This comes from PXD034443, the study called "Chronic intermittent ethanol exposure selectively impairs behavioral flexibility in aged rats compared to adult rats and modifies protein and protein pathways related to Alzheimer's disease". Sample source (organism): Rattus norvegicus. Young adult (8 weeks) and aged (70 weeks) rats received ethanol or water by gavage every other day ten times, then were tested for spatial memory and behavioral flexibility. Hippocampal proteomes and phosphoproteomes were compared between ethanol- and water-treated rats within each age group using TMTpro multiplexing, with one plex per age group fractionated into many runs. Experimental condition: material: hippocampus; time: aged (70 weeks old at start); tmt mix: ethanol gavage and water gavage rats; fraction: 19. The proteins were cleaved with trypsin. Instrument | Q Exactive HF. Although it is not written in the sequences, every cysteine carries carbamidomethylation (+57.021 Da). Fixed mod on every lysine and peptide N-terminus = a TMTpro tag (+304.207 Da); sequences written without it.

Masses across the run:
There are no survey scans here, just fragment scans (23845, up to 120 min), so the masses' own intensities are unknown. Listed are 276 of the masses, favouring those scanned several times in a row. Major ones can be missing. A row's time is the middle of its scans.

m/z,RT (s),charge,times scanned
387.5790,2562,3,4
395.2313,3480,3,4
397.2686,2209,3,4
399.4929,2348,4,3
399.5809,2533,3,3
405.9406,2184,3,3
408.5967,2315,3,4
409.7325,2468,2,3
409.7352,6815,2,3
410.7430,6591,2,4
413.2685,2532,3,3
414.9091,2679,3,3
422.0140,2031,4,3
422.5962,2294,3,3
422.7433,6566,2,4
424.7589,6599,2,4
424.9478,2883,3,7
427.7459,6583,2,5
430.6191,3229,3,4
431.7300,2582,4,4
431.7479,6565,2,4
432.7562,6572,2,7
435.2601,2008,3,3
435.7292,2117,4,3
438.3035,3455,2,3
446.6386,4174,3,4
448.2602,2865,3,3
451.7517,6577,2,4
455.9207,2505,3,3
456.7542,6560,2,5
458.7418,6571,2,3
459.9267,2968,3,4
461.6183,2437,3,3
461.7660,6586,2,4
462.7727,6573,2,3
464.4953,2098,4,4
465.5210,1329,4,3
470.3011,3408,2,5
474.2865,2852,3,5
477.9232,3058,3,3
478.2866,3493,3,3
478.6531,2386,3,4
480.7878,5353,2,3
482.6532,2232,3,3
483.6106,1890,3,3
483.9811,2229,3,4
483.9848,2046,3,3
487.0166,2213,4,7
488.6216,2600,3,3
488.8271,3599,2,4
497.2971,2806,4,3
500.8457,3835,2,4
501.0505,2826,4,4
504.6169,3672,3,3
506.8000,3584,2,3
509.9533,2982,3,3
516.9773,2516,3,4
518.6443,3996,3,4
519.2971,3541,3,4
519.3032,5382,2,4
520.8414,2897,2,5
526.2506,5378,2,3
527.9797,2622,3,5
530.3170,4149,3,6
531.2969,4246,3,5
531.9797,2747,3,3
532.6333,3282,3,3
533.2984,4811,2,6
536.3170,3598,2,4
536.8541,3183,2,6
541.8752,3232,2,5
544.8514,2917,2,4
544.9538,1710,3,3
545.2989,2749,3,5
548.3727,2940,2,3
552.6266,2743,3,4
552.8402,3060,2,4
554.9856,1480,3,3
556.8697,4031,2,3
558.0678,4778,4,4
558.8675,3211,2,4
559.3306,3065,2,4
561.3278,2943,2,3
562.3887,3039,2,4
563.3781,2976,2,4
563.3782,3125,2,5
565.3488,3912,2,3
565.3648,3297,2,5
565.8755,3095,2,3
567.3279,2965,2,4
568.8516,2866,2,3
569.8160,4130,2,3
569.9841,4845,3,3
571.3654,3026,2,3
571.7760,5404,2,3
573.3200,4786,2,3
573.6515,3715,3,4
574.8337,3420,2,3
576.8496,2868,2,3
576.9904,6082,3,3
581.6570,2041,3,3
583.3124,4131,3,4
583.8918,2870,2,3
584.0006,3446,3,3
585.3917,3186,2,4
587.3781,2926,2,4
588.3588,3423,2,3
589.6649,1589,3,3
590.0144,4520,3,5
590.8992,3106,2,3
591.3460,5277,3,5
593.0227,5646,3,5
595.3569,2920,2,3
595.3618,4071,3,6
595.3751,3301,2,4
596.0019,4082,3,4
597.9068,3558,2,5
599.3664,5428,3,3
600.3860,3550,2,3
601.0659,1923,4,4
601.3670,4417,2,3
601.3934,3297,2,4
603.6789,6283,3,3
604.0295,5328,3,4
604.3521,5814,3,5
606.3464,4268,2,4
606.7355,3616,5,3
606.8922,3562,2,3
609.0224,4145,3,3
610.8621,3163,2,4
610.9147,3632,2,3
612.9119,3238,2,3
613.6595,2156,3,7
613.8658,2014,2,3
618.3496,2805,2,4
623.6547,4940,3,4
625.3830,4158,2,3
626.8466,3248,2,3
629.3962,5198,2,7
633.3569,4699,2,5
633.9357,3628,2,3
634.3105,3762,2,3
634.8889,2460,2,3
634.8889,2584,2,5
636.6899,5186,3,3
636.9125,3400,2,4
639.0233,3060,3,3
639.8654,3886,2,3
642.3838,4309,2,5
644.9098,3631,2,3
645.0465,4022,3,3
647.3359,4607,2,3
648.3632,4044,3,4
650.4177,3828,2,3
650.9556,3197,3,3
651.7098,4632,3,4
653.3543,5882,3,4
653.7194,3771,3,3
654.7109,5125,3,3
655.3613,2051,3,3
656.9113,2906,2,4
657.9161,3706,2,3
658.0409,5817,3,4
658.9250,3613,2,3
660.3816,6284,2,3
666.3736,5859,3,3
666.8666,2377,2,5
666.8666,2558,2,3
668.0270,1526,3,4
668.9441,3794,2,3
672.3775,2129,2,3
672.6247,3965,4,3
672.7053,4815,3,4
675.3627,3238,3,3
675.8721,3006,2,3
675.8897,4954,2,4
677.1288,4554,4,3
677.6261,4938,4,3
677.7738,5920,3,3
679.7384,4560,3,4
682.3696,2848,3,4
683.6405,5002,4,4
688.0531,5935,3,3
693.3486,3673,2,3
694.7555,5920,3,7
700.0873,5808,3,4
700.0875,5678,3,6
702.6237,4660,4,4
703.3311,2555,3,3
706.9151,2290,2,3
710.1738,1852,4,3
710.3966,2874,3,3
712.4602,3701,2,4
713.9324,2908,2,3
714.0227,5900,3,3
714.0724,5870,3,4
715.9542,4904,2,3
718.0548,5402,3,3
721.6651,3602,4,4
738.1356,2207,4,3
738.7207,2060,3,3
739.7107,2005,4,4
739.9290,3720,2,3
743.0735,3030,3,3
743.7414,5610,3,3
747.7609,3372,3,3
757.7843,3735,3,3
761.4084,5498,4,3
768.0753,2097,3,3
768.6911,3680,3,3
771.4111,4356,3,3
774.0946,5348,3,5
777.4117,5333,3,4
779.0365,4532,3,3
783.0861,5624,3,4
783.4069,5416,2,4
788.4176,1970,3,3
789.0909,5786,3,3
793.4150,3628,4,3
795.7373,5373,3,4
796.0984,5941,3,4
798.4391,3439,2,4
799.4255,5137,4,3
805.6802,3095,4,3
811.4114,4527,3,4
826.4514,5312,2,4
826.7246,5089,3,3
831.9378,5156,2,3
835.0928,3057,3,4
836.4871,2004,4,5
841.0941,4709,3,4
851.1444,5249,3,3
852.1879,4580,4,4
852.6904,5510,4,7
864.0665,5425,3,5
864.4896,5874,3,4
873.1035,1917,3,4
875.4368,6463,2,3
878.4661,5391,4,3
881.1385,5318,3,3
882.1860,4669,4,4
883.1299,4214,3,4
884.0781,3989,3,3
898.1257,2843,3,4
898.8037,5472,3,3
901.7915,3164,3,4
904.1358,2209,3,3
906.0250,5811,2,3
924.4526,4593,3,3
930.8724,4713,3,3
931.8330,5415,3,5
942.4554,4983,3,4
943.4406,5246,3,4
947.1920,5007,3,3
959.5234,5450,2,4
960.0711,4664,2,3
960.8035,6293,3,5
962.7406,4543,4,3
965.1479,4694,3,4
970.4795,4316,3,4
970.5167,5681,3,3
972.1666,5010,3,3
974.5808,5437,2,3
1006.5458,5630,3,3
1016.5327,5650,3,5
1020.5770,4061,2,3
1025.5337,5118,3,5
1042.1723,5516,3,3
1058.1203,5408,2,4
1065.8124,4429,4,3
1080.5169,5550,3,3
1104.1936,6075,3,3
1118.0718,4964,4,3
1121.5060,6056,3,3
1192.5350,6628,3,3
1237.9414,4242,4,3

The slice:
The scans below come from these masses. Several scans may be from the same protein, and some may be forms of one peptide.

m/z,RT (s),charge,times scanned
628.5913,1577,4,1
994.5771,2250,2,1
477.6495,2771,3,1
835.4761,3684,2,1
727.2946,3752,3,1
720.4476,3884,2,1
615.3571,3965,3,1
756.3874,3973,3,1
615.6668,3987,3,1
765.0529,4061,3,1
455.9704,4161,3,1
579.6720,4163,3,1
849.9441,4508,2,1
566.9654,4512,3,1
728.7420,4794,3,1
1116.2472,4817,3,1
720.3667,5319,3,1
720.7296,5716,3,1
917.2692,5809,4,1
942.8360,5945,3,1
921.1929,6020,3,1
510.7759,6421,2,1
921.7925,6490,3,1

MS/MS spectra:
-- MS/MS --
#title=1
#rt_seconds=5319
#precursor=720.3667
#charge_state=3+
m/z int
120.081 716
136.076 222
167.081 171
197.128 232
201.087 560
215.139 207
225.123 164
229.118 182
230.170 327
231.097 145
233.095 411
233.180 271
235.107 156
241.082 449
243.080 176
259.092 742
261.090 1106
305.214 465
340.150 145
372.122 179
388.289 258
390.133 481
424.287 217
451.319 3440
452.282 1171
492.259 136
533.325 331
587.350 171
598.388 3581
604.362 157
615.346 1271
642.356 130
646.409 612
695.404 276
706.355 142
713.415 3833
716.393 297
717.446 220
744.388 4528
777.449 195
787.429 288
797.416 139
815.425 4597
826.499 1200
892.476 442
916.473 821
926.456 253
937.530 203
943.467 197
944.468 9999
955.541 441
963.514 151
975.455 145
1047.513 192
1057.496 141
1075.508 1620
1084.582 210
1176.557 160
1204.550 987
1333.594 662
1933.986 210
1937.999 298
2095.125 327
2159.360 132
Annotated peaks:
- 120.081: F immonium
- 136.076: Y immonium
- 201.087: internal-EA
- 229.118: internal-LD
- 231.097: internal-EE-CO
- 233.095: internal-EM-CO
- 241.082: internal-EE-H2O
- 243.080: internal-EM-H2O
- 259.092: internal-EE
- 261.090: internal-EM
- 305.214: tag ion
- 372.122: internal-EME-H2O
- 390.133: internal-EME
- 424.287: a1
- 451.319: y1
- 452.282: b1
- 587.350: a2
- 598.388: y2
- 615.346: b2
- 695.404: y3-H2O
- 713.415: y3
- 716.393: a3
- 744.388: b3
- 787.429: a4
- 797.416: b4-H2O
- 815.425: b4
- 826.499: y4
- 916.473: a5
- 926.456: b5-H2O
- 937.530: y5-H2O
- 944.468: b5
- 955.541: y5
- 1047.513: a6
- 1057.496: b6-H2O
- 1075.508: b6
- 1084.582: y6
- 1176.557: a7
- 1204.550: b7
- 1333.594: b8
Possible identities:
* FYEAEMEELDFK	confident, 99%
From: Serpin B6 (Serpinb6a, A0ABK0LM84)

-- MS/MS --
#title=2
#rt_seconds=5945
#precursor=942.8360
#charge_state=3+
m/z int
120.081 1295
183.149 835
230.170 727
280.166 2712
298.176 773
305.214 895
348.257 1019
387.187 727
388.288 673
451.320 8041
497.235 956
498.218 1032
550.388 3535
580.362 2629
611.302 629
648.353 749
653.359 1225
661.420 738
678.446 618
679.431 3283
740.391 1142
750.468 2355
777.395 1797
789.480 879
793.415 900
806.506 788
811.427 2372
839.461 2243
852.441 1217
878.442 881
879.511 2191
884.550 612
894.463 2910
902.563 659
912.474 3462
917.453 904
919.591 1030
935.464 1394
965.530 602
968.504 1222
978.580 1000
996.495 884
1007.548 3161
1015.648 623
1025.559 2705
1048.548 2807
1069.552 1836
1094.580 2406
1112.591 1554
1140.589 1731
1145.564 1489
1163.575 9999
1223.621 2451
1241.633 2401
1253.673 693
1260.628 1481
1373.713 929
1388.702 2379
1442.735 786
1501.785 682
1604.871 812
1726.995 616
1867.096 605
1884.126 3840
Annotated peaks:
- 280.166: internal-PLS-H2O
- 298.176: internal-PLS
- 305.214: tag ion
- 387.187: internal-VETG
- 451.320: y1
- 580.362: y2
- 648.353: b3
- 661.420: y3-H2O
- 679.431: y3
- 777.395: b4
- 839.461: y4
- 878.442: b5
- 917.453: b6-H2O
- 935.464: b6
- 968.504: y5
- 1025.559: y16^2+
- 1048.548: b7
- 1069.552: y6
- 1140.589: y7
- 1145.564: b8-H2O
- 1163.575: b8
- 1253.673: y8
- 1260.628: b9
- 1373.713: b10
- 1442.735: b11-H2O
Possible identities:
* EDVETGLDPLSLLATECVEK	confident, 99%
From: DENN domain containing 4C (Dennd4c, A0ABK0L1E9)

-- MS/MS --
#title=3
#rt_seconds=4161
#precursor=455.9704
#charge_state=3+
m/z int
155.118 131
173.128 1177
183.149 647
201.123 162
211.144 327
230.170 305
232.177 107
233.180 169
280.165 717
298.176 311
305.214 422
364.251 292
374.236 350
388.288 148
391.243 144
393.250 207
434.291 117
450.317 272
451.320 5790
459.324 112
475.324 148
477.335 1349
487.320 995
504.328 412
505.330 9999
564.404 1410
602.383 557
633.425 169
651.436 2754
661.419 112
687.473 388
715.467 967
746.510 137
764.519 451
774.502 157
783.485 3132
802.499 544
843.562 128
Annotated peaks:
- 173.128: internal-LS-CO
- 183.149: internal-IP-CO
- 201.123: internal-LS
- 211.144: internal-IP
- 280.165: internal-PLS-H2O
- 298.176: internal-PLS
- 305.214: tag ion
- 364.251: a1
- 434.291: y1-NH3
- 451.320: y1
- 477.335: a2
- 487.320: b2-H2O
- 505.330: b2
- 564.404: y2
- 602.383: b3
- 633.425: y3-H2O
- 651.436: y3
- 687.473: a4
- 715.467: b4
- 746.510: y4-H2O
- 764.519: y4
- 774.502: a5
- 802.499: b5
- 843.562: y5-H2O
Possible identities:
* SIPLSIK	fairly confident, 95%
* SLPLSLK	doubtful, 5%
From: (E3-independent) E2 ubiquitin-conjugating enzyme (Ube2o, A0A8I6A0W6)

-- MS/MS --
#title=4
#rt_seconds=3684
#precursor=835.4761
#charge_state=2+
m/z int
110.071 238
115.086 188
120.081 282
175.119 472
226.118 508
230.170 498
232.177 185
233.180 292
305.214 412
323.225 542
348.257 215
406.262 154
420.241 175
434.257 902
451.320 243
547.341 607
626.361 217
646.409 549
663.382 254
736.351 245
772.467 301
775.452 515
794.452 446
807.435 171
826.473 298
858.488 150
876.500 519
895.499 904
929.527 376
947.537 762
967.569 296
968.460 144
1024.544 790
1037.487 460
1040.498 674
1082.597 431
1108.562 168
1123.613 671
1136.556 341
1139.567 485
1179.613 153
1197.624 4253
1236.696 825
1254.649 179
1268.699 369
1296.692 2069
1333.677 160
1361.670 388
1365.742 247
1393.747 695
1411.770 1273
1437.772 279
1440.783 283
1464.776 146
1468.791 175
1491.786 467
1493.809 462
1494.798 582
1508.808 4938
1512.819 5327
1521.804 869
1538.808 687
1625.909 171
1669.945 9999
Annotated peaks:
- 175.119: y1
- 305.214: tag ion
- 406.262: a1
- 434.257: b1
- 547.341: b2
- 626.361: y6
- 646.409: b3
- 775.452: b4
- 794.452: y8
- 826.473: precursor-H2O^2+
- 858.488: b5-H2O
- 876.500: b5
- 895.499: y9
- 929.527: b6-H2O
- 947.537: b6
- 1024.544: y10
- 1123.613: y11
- 1236.696: y12
- 1669.945: precursor
Possible identities:
* ELVETAPPGPLSR	confident, 99%
From: Ankyrin repeat domain 34B (Ankrd34b, D3ZKP1)

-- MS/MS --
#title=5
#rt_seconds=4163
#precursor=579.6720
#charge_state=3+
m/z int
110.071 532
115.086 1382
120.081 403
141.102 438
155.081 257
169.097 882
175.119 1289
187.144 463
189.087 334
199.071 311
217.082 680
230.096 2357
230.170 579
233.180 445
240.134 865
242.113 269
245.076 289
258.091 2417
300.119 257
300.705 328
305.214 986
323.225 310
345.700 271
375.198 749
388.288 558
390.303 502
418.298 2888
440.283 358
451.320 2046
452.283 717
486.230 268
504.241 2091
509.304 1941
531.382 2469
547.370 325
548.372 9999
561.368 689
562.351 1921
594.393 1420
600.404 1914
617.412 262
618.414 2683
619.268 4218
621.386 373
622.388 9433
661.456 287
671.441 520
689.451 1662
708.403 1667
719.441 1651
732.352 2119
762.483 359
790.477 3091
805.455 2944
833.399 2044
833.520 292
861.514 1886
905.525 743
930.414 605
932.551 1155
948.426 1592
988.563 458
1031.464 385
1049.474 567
Annotated peaks:
- 120.081: F immonium
- 141.102: internal-PA-CO
- 169.097: internal-PA
- 230.096: internal-PC-CO
- 240.134: internal-PAA
- 258.091: internal-PC
- 305.214: tag ion
- 451.320: y1
- 452.283: b1
- 509.304: b2
- 548.372: y2
- 594.393: a3
- 622.388: b3
- 708.403: y3
- 719.441: b4
- 762.483: a5
- 790.477: b5
- 805.455: y4
- 833.520: a6
- 861.514: b6
- 932.551: b7
Possible identities:
* FGLPAAAPCPK	confident, 99%
From: Cadherin EGF LAG seven-pass G-type receptor 2 (Celsr2, A6HV01)

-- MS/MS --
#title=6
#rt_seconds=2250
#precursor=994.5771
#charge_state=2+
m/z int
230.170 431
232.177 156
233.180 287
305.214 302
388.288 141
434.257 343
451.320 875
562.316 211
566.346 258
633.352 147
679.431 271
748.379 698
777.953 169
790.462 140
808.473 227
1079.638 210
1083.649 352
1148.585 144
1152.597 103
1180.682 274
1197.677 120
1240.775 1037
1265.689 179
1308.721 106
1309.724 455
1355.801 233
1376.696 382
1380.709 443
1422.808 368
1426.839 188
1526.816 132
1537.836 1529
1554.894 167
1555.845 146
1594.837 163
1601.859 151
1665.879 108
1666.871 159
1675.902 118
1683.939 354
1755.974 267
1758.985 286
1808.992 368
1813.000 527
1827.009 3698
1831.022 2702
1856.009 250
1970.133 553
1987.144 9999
Annotated peaks:
- 305.214: tag ion
- 434.257: b1
- 451.320: y1
- 562.316: b2
- 566.346: y2
- 633.352: b3
- 679.431: y3
- 748.379: b4
- 777.953: y8^2+
- 790.462: y4-H2O
- 808.473: y4
- 1180.682: b5
- 1240.775: y5
- 1309.724: b6
- 1355.801: y6
- 1422.808: b7
- 1426.839: y7
- 1537.836: b8
- 1554.894: y8
Possible identities:
* EQADKELDK	confident, 99%
From: Exopolyphosphatase PRUNE1 (Prune1, Q6AYG3)

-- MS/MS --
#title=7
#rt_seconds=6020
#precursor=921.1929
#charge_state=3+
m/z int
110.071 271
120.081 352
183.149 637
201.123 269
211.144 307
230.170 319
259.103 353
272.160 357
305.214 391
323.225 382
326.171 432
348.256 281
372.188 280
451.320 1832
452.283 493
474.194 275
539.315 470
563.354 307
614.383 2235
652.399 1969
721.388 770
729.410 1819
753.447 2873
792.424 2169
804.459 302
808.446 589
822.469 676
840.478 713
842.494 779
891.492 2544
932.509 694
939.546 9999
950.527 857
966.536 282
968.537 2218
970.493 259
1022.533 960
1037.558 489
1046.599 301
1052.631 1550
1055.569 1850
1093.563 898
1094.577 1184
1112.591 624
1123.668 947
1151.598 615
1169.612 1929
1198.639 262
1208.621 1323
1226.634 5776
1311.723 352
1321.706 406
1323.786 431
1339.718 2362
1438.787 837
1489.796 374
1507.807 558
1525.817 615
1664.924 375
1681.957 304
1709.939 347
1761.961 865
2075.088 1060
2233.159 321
Annotated peaks:
- 120.081: F immonium
- 183.149: internal-LP-CO
- 201.123: internal-SI
- 211.144: internal-LP
- 259.103: internal-SGGG
- 272.160: internal-SLA
- 305.214: tag ion
- 326.171: internal-PLD
- 451.320: y1
- 452.283: b1
- 539.315: b2
- 614.383: y2
- 652.399: b3
- 729.410: y3
- 753.447: b4
- 822.469: b5-H2O
- 840.478: b5
- 842.494: y4
- 939.546: y5
- 950.527: b6-H2O
- 968.537: b6
- 1037.558: b7-H2O
- 1052.631: y6
- 1055.569: b7
- 1094.577: b8-H2O
- 1112.591: b8
- 1123.668: y7
- 1151.598: b9-H2O
- 1169.612: b9
- 1198.639: a10
- 1208.621: b10-H2O
- 1226.634: b10
- 1311.723: a11
- 1321.706: b11-H2O
- 1323.786: y9
- 1339.718: b11
- 1438.787: b12
- 1507.807: b13-H2O
- 1525.817: b13
- 1709.939: b15
Possible identities:
* FSITSQSGGGLVSLALPLDYK	confident, 99%
From: Cadherin EGF LAG seven-pass G-type receptor 2 (Celsr2, A6HV01)

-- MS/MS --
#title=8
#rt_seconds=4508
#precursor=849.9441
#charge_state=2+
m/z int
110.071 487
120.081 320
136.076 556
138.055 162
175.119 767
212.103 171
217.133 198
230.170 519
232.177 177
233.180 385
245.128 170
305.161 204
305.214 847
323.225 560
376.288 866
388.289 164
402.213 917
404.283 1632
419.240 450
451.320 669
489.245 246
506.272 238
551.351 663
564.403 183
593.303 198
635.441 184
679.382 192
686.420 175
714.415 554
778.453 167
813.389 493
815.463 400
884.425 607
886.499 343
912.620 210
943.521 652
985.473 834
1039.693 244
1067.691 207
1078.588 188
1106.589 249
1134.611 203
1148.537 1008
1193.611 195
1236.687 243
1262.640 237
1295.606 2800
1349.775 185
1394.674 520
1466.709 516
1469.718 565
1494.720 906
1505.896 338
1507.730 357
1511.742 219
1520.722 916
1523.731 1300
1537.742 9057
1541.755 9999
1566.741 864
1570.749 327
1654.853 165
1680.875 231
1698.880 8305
Annotated peaks:
- 120.081: F immonium
- 136.076: Y immonium
- 175.119: y1
- 305.161: y2-NH3
- 305.214: tag ion
- 376.288: a1
- 402.213: y3-NH3
- 404.283: b1
- 419.240: y3
- 489.245: y4-NH3
- 506.272: y4
- 551.351: b2
- 593.303: y5
- 686.420: a3
- 714.415: b3
- 813.389: y7
- 815.463: b4
- 884.425: y8
- 886.499: b5
- 943.521: b6
- 985.473: y9
- 1078.588: a7
- 1106.589: b7
- 1148.537: y10
- 1193.611: b8
- 1262.640: b9-H2O
- 1295.606: y11
- 1698.880: precursor
Possible identities:
* VFYTAGYSSPFR	confident, 99%
From: Heme-binding protein 2 (Hebp2, A6JPA3)

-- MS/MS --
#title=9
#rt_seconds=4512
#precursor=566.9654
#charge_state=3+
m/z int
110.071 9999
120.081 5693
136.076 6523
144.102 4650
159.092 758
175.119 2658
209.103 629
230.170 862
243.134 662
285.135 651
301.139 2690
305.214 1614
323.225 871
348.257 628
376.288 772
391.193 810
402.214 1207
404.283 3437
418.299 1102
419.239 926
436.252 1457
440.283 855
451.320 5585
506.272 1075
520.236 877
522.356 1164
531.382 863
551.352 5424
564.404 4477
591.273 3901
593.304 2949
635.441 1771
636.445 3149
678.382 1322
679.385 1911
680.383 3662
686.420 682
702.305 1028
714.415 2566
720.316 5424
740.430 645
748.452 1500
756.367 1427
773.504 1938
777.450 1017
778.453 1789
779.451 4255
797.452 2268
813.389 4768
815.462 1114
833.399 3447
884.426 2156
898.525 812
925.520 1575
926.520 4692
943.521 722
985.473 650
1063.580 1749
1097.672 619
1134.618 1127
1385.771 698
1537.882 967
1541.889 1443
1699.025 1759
The same neutral mass as scan 8, at another charge and at about the same time. Recurring here: scan 8's b6, y1, y3, y4, y5, y7, y8 and y9.
Annotated peaks:
- 120.081: F immonium
- 136.076: Y immonium
- 175.119: y1
- 305.214: tag ion
- 376.288: a1
- 402.214: y3-NH3
- 404.283: b1
- 419.239: y3
- 506.272: y4
- 551.352: b2
- 593.304: y5
- 686.420: a3
- 714.415: b3
- 756.367: y6
- 797.452: b4-H2O
- 813.389: y7
- 815.462: b4
- 884.426: y8
- 943.521: b6
- 985.473: y9
Possible identities:
* VFYTAGYSSPFR	confident, 99%
From: Heme-binding protein 2 (Hebp2, A6JPA3)

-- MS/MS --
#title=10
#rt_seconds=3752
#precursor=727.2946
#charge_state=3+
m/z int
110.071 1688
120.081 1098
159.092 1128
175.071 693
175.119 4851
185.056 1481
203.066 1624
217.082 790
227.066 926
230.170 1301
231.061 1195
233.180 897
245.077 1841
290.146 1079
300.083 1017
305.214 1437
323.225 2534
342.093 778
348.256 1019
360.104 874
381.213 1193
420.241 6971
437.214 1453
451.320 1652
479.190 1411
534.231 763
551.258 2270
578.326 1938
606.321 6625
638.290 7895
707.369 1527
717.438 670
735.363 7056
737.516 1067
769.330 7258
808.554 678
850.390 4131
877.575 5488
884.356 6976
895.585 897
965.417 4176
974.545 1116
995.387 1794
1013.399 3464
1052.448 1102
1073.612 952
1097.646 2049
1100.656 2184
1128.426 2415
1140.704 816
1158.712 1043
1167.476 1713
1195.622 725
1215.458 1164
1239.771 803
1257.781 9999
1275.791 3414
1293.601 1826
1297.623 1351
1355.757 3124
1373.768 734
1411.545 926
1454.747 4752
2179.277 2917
Annotated peaks:
- 120.081: F immonium
- 159.092: W immonium
- 175.071: internal-DS-CO
- 175.119: y1
- 185.056: internal-DS-H2O
- 203.066: internal-DS
- 217.082: internal-ED-CO
- 227.066: internal-ED-H2O
- 231.061: internal-DD
- 245.077: internal-ED
- 290.146: y2
- 305.214: tag ion
- 342.093: internal-EDD-H2O
- 360.104: internal-EDD
- 420.241: b1
- 437.214: y3
- 534.231: y4-NH3
- 551.258: y4
- 578.326: a2
- 606.321: b2
- 638.290: y5
- 707.369: a3
- 735.363: b3
- 769.330: y6
- 850.390: b4
- 884.356: y7
- 965.417: b5
- 995.387: y8-H2O
- 1013.399: y8
- 1052.448: b6
- 1128.426: y9
- 1167.476: b7
- 1215.458: y10
- 1411.545: b9
Possible identities:
* DWEDDSDEDMSNFDR	confident, 99%
From: Prostaglandin E synthase 3 (Ptges3, P83868)

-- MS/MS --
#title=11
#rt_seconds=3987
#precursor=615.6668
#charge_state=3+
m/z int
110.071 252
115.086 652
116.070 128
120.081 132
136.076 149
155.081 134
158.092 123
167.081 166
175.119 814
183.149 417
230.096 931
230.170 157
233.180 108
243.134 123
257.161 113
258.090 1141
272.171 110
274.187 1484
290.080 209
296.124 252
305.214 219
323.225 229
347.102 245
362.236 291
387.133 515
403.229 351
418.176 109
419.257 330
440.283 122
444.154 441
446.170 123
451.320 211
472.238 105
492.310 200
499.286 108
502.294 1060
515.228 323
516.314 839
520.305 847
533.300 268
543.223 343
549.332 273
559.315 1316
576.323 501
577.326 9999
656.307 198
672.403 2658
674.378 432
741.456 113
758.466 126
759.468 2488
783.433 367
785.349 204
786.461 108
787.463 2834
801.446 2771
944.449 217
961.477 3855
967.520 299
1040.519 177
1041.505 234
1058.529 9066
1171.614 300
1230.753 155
Annotated peaks:
- 155.081: internal-GP
- 158.092: y1-NH3
- 175.119: y1
- 230.096: internal-PC-CO
- 243.134: internal-LE
- 257.161: y2-NH3
- 258.090: internal-PC
- 274.187: y2
- 290.080: internal-CE
- 305.214: tag ion
- 347.102: internal-CEG
- 362.236: b1
- 387.133: internal-PCE
- 403.229: y3
- 419.257: b2
- 444.154: internal-PCEG
- 446.170: internal-CEGV
- 472.238: y8-H2O^2+
- 492.310: a3
- 499.286: y4-NH3
- 502.294: b3-H2O
- 516.314: y4
- 520.305: b3
- 543.223: internal-PCEGV
- 549.332: a4
- 559.315: b4-H2O
- 577.326: b4
- 656.307: internal-PCEGVL
- 672.403: y6
- 674.378: b5
- 759.468: a6
- 783.433: y7-H2O
- 787.463: b6
- 801.446: y7
- 944.449: y8-NH3
- 961.477: y8
- 1040.519: y9-H2O
- 1041.505: y9-NH3
- 1058.529: y9
- 1171.614: y10
Possible identities:
* GGTGPLPCEGVLEVR	confident, 99%
From: RalA-binding protein 1 (Ralbp1, Q62796)

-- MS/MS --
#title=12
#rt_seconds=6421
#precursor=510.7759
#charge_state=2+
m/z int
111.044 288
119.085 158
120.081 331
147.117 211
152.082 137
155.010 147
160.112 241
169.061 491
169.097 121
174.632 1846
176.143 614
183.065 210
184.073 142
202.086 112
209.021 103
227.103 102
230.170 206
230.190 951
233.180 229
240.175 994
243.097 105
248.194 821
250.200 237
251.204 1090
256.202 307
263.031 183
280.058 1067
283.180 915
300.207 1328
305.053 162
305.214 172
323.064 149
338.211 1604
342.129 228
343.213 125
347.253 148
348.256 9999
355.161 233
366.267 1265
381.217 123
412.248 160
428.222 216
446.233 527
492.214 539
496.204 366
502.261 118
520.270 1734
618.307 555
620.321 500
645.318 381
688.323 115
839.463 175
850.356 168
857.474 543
Annotated peaks: no ion series assigned
Possible identities: unknown

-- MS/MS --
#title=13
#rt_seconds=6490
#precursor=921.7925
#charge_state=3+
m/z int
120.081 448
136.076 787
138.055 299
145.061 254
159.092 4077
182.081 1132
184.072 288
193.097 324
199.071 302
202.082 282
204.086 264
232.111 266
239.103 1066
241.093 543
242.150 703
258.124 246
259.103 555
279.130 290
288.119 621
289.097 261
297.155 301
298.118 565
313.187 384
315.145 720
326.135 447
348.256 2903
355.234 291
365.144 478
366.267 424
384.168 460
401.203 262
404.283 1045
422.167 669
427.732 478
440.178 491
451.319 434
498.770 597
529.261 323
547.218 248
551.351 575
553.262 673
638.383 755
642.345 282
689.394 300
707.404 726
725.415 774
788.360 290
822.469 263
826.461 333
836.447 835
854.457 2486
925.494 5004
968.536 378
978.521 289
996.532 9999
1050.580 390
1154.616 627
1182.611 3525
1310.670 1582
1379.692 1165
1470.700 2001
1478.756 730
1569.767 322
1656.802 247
Annotated peaks:
- 120.081: F immonium
- 136.076: Y immonium
- 145.061: internal-GS
- 159.092: W immonium
- 182.081: y1
- 184.072: internal-GGS-H2O
- 202.082: internal-GGS
- 239.103: y2
- 242.150: internal-LQ
- 258.124: internal-AW
- 259.103: internal-GGSG
- 288.119: internal-SEA
- 289.097: internal-QC
- 313.187: internal-ALQ
- 315.145: internal-WQ
- 326.135: y3
- 355.234: internal-LQI
- 365.144: y4-H2O
- 401.203: internal-SEAL
- 404.283: b1
- 422.167: y5-H2O
- 440.178: y5
- 551.351: b2
- 553.262: y6
- 638.383: b3
- 707.404: b4-H2O
- 725.415: b4
- 826.461: a5
- 836.447: b5-H2O
- 854.457: b5
- 925.494: b6
- 968.536: a7
- 978.521: y10
- 996.532: b7
- 1154.616: a8
- 1182.611: b8
- 1310.670: b9
- 1470.700: b10
- 1569.767: b11
- 1656.802: b12
Possible identities:
* VFSSEAAWQCVSEALQILGGSGY	confident, 99%
From: Complex I assembly factor ACAD9, mitochondrial (Acad9, B1WC61)

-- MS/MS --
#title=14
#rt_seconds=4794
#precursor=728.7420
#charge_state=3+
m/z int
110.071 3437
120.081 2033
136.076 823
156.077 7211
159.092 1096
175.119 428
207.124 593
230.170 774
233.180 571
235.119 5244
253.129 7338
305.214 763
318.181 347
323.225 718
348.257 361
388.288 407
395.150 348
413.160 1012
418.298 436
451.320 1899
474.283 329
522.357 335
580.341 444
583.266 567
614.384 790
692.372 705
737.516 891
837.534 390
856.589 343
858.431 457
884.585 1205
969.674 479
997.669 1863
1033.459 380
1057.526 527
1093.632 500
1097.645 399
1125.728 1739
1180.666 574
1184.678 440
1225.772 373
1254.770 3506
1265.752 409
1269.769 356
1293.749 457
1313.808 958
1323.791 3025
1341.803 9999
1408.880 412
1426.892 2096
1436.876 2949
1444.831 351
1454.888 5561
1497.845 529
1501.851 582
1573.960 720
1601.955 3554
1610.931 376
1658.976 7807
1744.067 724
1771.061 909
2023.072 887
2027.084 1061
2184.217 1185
Annotated peaks:
- 110.071: H immonium
- 120.081: F immonium
- 156.077: y1
- 235.119: y2-H2O
- 253.129: y2
- 305.214: tag ion
- 318.181: internal-IFG
- 395.150: y3-H2O
- 413.160: y3
- 583.266: y5
- 737.516: b1
- 856.589: a2
- 884.585: b2
- 969.674: a3
- 997.669: b3
- 1125.728: b4
- 1254.770: b5
- 1313.808: a6
- 1323.791: b6-H2O
- 1341.803: b6
- 1426.892: a7
- 1436.876: b7-H2O
- 1454.888: b7
- 1573.960: a8
- 1601.955: b8
- 1658.976: b9
- 2184.217: precursor
Possible identities:
* KFIQESIFGLCPH	confident, 99%
From: Protein disulfide-isomerase A3 (Pdia3, P11598)

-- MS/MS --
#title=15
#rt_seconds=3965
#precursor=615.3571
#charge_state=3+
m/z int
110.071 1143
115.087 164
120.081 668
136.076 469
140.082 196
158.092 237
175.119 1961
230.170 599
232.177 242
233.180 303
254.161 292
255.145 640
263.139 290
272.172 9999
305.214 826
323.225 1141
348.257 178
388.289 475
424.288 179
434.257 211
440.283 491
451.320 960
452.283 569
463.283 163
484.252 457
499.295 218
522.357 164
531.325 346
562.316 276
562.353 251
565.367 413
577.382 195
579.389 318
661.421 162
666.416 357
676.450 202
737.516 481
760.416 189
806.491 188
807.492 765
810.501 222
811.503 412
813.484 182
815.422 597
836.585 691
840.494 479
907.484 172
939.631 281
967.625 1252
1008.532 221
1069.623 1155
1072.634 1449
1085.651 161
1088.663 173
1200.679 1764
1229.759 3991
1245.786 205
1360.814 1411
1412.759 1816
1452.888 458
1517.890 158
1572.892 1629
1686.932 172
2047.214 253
Annotated peaks:
- 120.081: F immonium
- 158.092: y1-NH3
- 175.119: y1
- 254.161: y2-H2O
- 255.145: y2-NH3
- 272.172: y2
- 305.214: tag ion
- 424.288: a1
- 452.283: b1
- 484.252: y4
- 565.367: b2
- 666.416: b3
- 760.416: internal-KDPD
- 813.484: b4
- 1245.786: b5
- 1360.814: b6
- 1572.892: b8
Possible identities:
* FLTFKDPDPR	confident, 99%
From: Mitochondrial ribosomal protein L39 (Mrpl39, A0A8I6A9P7)

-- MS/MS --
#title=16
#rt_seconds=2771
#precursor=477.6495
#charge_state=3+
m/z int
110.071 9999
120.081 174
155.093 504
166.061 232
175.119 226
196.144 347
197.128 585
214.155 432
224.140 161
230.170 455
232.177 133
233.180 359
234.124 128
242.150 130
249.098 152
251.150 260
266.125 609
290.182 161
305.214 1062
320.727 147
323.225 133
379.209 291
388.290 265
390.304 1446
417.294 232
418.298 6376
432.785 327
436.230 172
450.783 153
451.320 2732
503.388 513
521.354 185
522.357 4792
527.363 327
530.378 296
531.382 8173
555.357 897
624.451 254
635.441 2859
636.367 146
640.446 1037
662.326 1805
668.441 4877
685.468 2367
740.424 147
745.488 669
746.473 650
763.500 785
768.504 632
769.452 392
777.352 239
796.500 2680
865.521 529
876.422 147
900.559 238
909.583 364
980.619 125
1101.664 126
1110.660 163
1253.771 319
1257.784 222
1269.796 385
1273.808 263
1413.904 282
Annotated peaks:
- 110.071: H immonium
- 214.155: internal-QL-CO
- 242.150: internal-QL
- 251.150: internal-IH
- 266.125: internal-HQ
- 305.214: tag ion
- 379.209: internal-IHQ
- 390.304: a1
- 418.298: b1
- 450.783: y5^2+
- 451.320: y1
- 503.388: a2
- 522.357: y2
- 531.382: b2
- 635.441: y3
- 640.446: a3
- 668.441: b3
- 745.488: y4-H2O
- 746.473: y4-NH3
- 763.500: y4
- 768.504: a4
- 796.500: b4
- 900.559: y5
- 909.583: b5
- 980.619: b6
Possible identities:
* IIHQLAK	fairly confident, 95%
From: Importin subunit alpha (Kpna3, Q56R18)

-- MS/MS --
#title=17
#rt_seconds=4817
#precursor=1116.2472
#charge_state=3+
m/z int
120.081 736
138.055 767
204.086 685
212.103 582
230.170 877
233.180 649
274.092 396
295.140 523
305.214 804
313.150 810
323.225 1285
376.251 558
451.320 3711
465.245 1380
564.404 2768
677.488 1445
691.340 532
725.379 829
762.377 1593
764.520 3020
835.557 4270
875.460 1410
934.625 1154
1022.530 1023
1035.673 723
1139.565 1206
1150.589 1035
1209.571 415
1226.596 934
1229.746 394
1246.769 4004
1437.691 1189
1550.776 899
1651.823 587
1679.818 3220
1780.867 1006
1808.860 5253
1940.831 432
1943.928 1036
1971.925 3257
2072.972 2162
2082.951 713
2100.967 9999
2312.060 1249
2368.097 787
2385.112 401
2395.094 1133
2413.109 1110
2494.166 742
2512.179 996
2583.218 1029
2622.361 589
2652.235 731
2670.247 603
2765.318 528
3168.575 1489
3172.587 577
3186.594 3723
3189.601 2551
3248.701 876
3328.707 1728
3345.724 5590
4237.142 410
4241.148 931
Annotated peaks:
- 212.103: internal-PN
- 295.140: internal-PNT-H2O
- 305.214: tag ion
- 313.150: internal-PNT
- 376.251: b1
- 451.320: y1
- 564.404: y2
- 677.488: y3
- 725.379: b4
- 764.520: y4
- 835.557: y5
- 934.625: y6
- 1035.673: y7
- 1139.565: b7
- 1209.571: b8-NH3
- 1226.596: b8
- 1229.746: y9-NH3
- 1246.769: y9
- 1437.691: b10
- 1550.776: b11
- 1651.823: a12
- 1679.818: b12
- 1780.867: a13
- 1808.860: b13
- 1943.928: a14
- 1971.925: b14
- 2072.972: a15
- 2082.951: b15-H2O
- 2100.967: b15
- 2312.060: b17
- 2385.112: a18
- 2395.094: b18-H2O
- 2413.109: b18
- 2494.166: b19-H2O
- 2512.179: b19
- 2583.218: b20
- 2622.361: y20
- 2652.235: b21-H2O
- 2670.247: b21
- 2765.318: b22-H2O
Possible identities:
* AAYDREESPNLEEYEPNTVASLLK	confident, 99%
From: RalA-binding protein 1 (Ralbp1, Q62796)

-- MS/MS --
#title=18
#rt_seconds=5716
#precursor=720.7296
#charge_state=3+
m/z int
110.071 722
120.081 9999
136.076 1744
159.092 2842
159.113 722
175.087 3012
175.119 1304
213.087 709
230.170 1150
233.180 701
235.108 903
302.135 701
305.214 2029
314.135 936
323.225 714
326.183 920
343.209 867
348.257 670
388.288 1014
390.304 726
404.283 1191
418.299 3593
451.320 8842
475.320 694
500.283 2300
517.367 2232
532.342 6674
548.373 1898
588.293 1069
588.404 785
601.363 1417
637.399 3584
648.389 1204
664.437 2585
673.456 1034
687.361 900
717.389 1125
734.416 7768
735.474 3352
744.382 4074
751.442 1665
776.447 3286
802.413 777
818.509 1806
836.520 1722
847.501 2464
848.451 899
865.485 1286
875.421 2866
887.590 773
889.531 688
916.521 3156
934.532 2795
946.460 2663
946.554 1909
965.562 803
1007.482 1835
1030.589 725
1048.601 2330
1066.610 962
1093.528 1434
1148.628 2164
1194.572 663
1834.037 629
Annotated peaks:
- 120.081: F immonium
- 159.092: W immonium
- 302.135: internal-SVD
- 305.214: tag ion
- 390.304: a1
- 418.299: b1
- 451.320: y1
- 532.342: b2
- 637.399: y2
- 717.389: b3-NH3
- 734.416: b3
- 751.442: y3
- 847.501: b4
- 865.485: y4
- 916.521: b5-H2O
- 934.532: b5
- 1148.628: b7
Possible identities:
* LNW(ox)LSVDFNNWK	leaning, 75%
* something unlisted	doubtful, 25%
From: Prostaglandin E synthase 3 (Ptges3, P83868), if the peptide is right

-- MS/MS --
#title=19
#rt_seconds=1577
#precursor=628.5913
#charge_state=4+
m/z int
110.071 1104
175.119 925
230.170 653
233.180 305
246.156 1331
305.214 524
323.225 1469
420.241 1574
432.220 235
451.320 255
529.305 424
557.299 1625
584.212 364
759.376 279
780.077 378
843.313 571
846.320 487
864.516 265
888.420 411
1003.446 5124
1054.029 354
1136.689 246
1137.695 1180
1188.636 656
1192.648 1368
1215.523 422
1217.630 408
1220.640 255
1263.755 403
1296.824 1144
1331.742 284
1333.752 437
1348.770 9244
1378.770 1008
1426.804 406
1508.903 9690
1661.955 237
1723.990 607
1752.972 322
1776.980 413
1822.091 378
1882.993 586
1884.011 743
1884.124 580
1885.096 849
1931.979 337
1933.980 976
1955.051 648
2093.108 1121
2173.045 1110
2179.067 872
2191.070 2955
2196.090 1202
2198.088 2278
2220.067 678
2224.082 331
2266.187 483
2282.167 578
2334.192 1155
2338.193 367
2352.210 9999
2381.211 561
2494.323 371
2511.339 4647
Annotated peaks:
- 110.071: H immonium
- 175.119: y1
- 246.156: y2
- 305.214: tag ion
- 420.241: b1
- 432.220: y4
- 529.305: a2
- 557.299: b2
- 759.376: b4
- 864.516: y5
- 888.420: b5
- 1003.446: b6
- 1215.523: b8
- 1263.755: internal-PDKKGE
- 1296.824: y6
- 1508.903: y8
- 1752.972: y10
- 1884.011: y11
- 1955.051: y12
- 2266.187: b12
- 2511.339: precursor
Possible identities:
* DHAMEDPDKKGEAR	confident, 99%
From: (E3-independent) E2 ubiquitin-conjugating enzyme (Ube2o, A0A8I6A0W6)

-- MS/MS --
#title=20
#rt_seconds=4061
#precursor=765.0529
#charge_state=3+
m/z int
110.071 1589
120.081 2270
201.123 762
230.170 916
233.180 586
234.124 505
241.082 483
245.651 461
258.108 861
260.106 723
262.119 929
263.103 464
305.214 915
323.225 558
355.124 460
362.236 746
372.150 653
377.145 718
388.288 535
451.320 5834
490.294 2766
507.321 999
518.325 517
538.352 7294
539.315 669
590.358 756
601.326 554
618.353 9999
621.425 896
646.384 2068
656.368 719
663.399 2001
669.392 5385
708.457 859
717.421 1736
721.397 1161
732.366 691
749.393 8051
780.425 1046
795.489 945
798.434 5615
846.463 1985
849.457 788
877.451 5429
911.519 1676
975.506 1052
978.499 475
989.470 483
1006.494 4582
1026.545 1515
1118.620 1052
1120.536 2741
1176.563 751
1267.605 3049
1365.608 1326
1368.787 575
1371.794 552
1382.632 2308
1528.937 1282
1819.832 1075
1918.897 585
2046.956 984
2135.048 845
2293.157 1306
Annotated peaks:
- 120.081: F immonium
- 234.124: internal-NF-CO
- 258.108: internal-QE
- 260.106: internal-QM
- 262.119: internal-NF
- 263.103: internal-FD
- 305.214: tag ion
- 362.236: b1
- 372.150: internal-QEN
- 377.145: internal-NFD
- 451.320: y1
- 490.294: b2
- 538.352: y2
- 590.358: a3
- 601.326: b3-NH3
- 618.353: b3
- 669.392: y3
- 721.397: a4
- 732.366: b4-NH3
- 749.393: b4
- 780.425: y4-H2O
- 798.434: y4
- 849.457: a5
- 877.451: b5
- 911.519: y5
- 978.499: a6
- 989.470: b6-NH3
- 1006.494: b6
- 1026.545: y6
- 1120.536: b7
- 1267.605: b8
- 1365.608: b9-NH3
- 1382.632: b9
- 2293.157: precursor
Possible identities:
* GQQMQENFDIEMSK	confident, 99%
From: DDHD domain containing 1 (Ddhd1, A0A8I5ZSB2)

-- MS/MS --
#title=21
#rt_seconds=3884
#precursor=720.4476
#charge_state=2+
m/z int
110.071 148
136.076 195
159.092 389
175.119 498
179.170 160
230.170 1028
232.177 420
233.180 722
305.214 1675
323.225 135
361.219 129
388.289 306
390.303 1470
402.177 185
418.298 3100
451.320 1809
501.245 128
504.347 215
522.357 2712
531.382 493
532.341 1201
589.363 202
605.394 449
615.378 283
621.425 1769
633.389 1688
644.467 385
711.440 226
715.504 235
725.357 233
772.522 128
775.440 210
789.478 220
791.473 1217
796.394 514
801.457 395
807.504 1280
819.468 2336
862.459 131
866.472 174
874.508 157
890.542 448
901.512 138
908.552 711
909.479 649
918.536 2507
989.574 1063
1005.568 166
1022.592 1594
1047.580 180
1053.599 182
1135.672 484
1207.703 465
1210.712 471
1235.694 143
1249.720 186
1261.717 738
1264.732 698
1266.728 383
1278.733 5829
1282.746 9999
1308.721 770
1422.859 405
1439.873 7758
Annotated peaks:
- 159.092: W immonium
- 305.214: tag ion
- 390.303: a1
- 402.177: internal-NTW
- 418.298: b1
- 451.320: y1
- 501.245: internal-NTWV
- 504.347: a2
- 522.357: y2
- 532.341: b2
- 605.394: a3
- 615.378: b3-H2O
- 621.425: y3
- 633.389: b3
- 711.440: precursor-H2O^2+
- 791.473: a4
- 801.457: b4-H2O
- 807.504: y4
- 819.468: b4
- 890.542: y5-H2O
- 901.512: b5-NH3
- 908.552: y5
- 918.536: b5
- 989.574: b6
- 1005.568: y6-NH3
- 1022.592: y6
Possible identities:
* INTWVAK	confident, 99%
From: Serpin B6 (Serpinb6a, A0ABK0LM84)

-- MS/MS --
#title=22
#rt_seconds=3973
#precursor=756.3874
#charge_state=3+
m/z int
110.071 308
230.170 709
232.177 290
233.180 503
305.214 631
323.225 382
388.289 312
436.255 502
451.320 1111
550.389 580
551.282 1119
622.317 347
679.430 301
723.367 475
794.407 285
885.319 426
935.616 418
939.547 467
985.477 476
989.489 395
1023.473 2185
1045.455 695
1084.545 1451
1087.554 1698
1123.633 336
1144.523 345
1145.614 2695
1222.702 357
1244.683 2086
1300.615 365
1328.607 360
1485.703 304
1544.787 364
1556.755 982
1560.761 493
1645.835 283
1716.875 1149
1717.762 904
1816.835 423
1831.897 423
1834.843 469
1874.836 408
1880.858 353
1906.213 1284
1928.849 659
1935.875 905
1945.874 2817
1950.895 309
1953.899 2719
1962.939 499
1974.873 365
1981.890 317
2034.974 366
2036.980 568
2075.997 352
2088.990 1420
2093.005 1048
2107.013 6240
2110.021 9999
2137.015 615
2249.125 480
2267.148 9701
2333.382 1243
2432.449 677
Annotated peaks:
- 305.214: tag ion
- 436.255: b1
- 451.320: y1
- 550.389: y2
- 551.282: b2
- 622.317: b3
- 679.430: y3
- 723.367: b4
- 794.407: b5
- 939.547: y5
- 1045.455: b7
- 1123.633: y7
- 1144.523: b8
- 1222.702: y8
- 1300.615: a10
- 1328.607: b10
- 1544.787: y11
- 1645.835: y12
- 1716.875: y13
- 1717.762: b13
- 1816.835: b14
- 1831.897: y14
- 2267.148: precursor
Possible identities:
* MDATANDVPSPYEVK with a sodium ion in place of a proton (+21.982 Da); the site is not settled	fairly confident, 90%
From: Protein disulfide-isomerase A3 (Pdia3, P11598)

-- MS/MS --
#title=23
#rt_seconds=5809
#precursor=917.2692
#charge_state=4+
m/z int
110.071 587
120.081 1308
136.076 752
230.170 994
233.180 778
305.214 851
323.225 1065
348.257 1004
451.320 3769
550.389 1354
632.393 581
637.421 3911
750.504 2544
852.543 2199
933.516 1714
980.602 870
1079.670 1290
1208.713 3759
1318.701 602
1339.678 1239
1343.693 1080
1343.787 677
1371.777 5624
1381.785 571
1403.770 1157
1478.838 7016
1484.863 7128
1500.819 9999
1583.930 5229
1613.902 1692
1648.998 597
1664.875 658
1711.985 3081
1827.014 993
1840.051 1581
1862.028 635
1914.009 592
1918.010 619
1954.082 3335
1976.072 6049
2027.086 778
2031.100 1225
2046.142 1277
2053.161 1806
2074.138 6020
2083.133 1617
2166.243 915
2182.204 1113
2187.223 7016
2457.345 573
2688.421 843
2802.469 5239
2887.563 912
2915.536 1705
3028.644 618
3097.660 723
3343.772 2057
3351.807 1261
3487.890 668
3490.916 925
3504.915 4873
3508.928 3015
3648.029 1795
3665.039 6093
Annotated peaks: no ion series assigned
Possible identities: unknown

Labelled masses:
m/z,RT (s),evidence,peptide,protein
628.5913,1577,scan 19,DHAMEDPDKKGEAR,Ube2o
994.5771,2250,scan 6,EQADKELDK,Prune1
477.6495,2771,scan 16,IIHQLAK,Kpna3
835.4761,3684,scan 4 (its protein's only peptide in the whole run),ELVETAPPGPLSR,Ankrd34b (rests on one peptide)
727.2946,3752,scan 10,DWEDDSDEDMSNFDR,Ptges3
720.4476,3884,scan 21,INTWVAK,Serpinb6a
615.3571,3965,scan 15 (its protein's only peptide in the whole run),FLTFKDPDPR,Mrpl39 (rests on one peptide)
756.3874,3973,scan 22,"MDATANDVPSPYEVK, carrying a sodium ion in place of a proton (+21.982 Da) at an undetermined site",Pdia3
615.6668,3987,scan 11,GGTGPLPCEGVLEVR,Ralbp1
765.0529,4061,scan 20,GQQMQENFDIEMSK,Ddhd1
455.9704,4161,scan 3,SIPLSIK,Ube2o
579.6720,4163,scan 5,FGLPAAAPCPK,Celsr2
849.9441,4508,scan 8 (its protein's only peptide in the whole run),VFYTAGYSSPFR,Hebp2 (rests on one peptide)
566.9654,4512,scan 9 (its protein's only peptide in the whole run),VFYTAGYSSPFR,Hebp2 (rests on one peptide)
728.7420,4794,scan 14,KFIQESIFGLCPH,Pdia3
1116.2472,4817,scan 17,AAYDREESPNLEEYEPNTVASLLK,Ralbp1
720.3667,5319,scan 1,FYEAEMEELDFK,Serpinb6a
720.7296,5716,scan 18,LNW(ox)LSVDFNNWK (uncertain),"Ptges3, if the peptide is right"
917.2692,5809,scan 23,no label,-
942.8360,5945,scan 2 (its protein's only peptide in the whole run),EDVETGLDPLSLLATECVEK,Dennd4c (rests on one peptide)
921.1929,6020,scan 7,FSITSQSGGGLVSLALPLDYK,Celsr2
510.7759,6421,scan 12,no label,-
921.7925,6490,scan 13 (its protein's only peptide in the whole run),VFSSEAAWQCVSEALQILGGSGY,Acad9 (rests on one peptide)

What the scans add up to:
- Scans 1 and 21: 2 peptides of Serpin B6 (Serpinb6a, A0ABK0LM84). These scans cover residues 179-190 and 200-206 of its 443 residues.
- Scans 3 and 19: 2 peptides of (E3-independent) E2 ubiquitin-conjugating enzyme (Ube2o, A0A8I6A0W6). These scans cover residues 407-420 and 513-519 of its 1291 residues.
- Scans 5 and 7: 2 peptides of Cadherin EGF LAG seven-pass G-type receptor 2 (Celsr2, A6HV01). These scans cover residues 656-676 and 1991-2001 of its 2919 residues.
- Scans 11 and 17: 2 peptides of RalA-binding protein 1 (Ralbp1, Q62796). These scans cover residues 245-268 and 614-628 of its 647 residues.
- Scans 14 and 22: 2 peptides of Protein disulfide-isomerase A3 (Pdia3, P11598). These scans cover residues 234-246 and 434-448 of its 505 residues.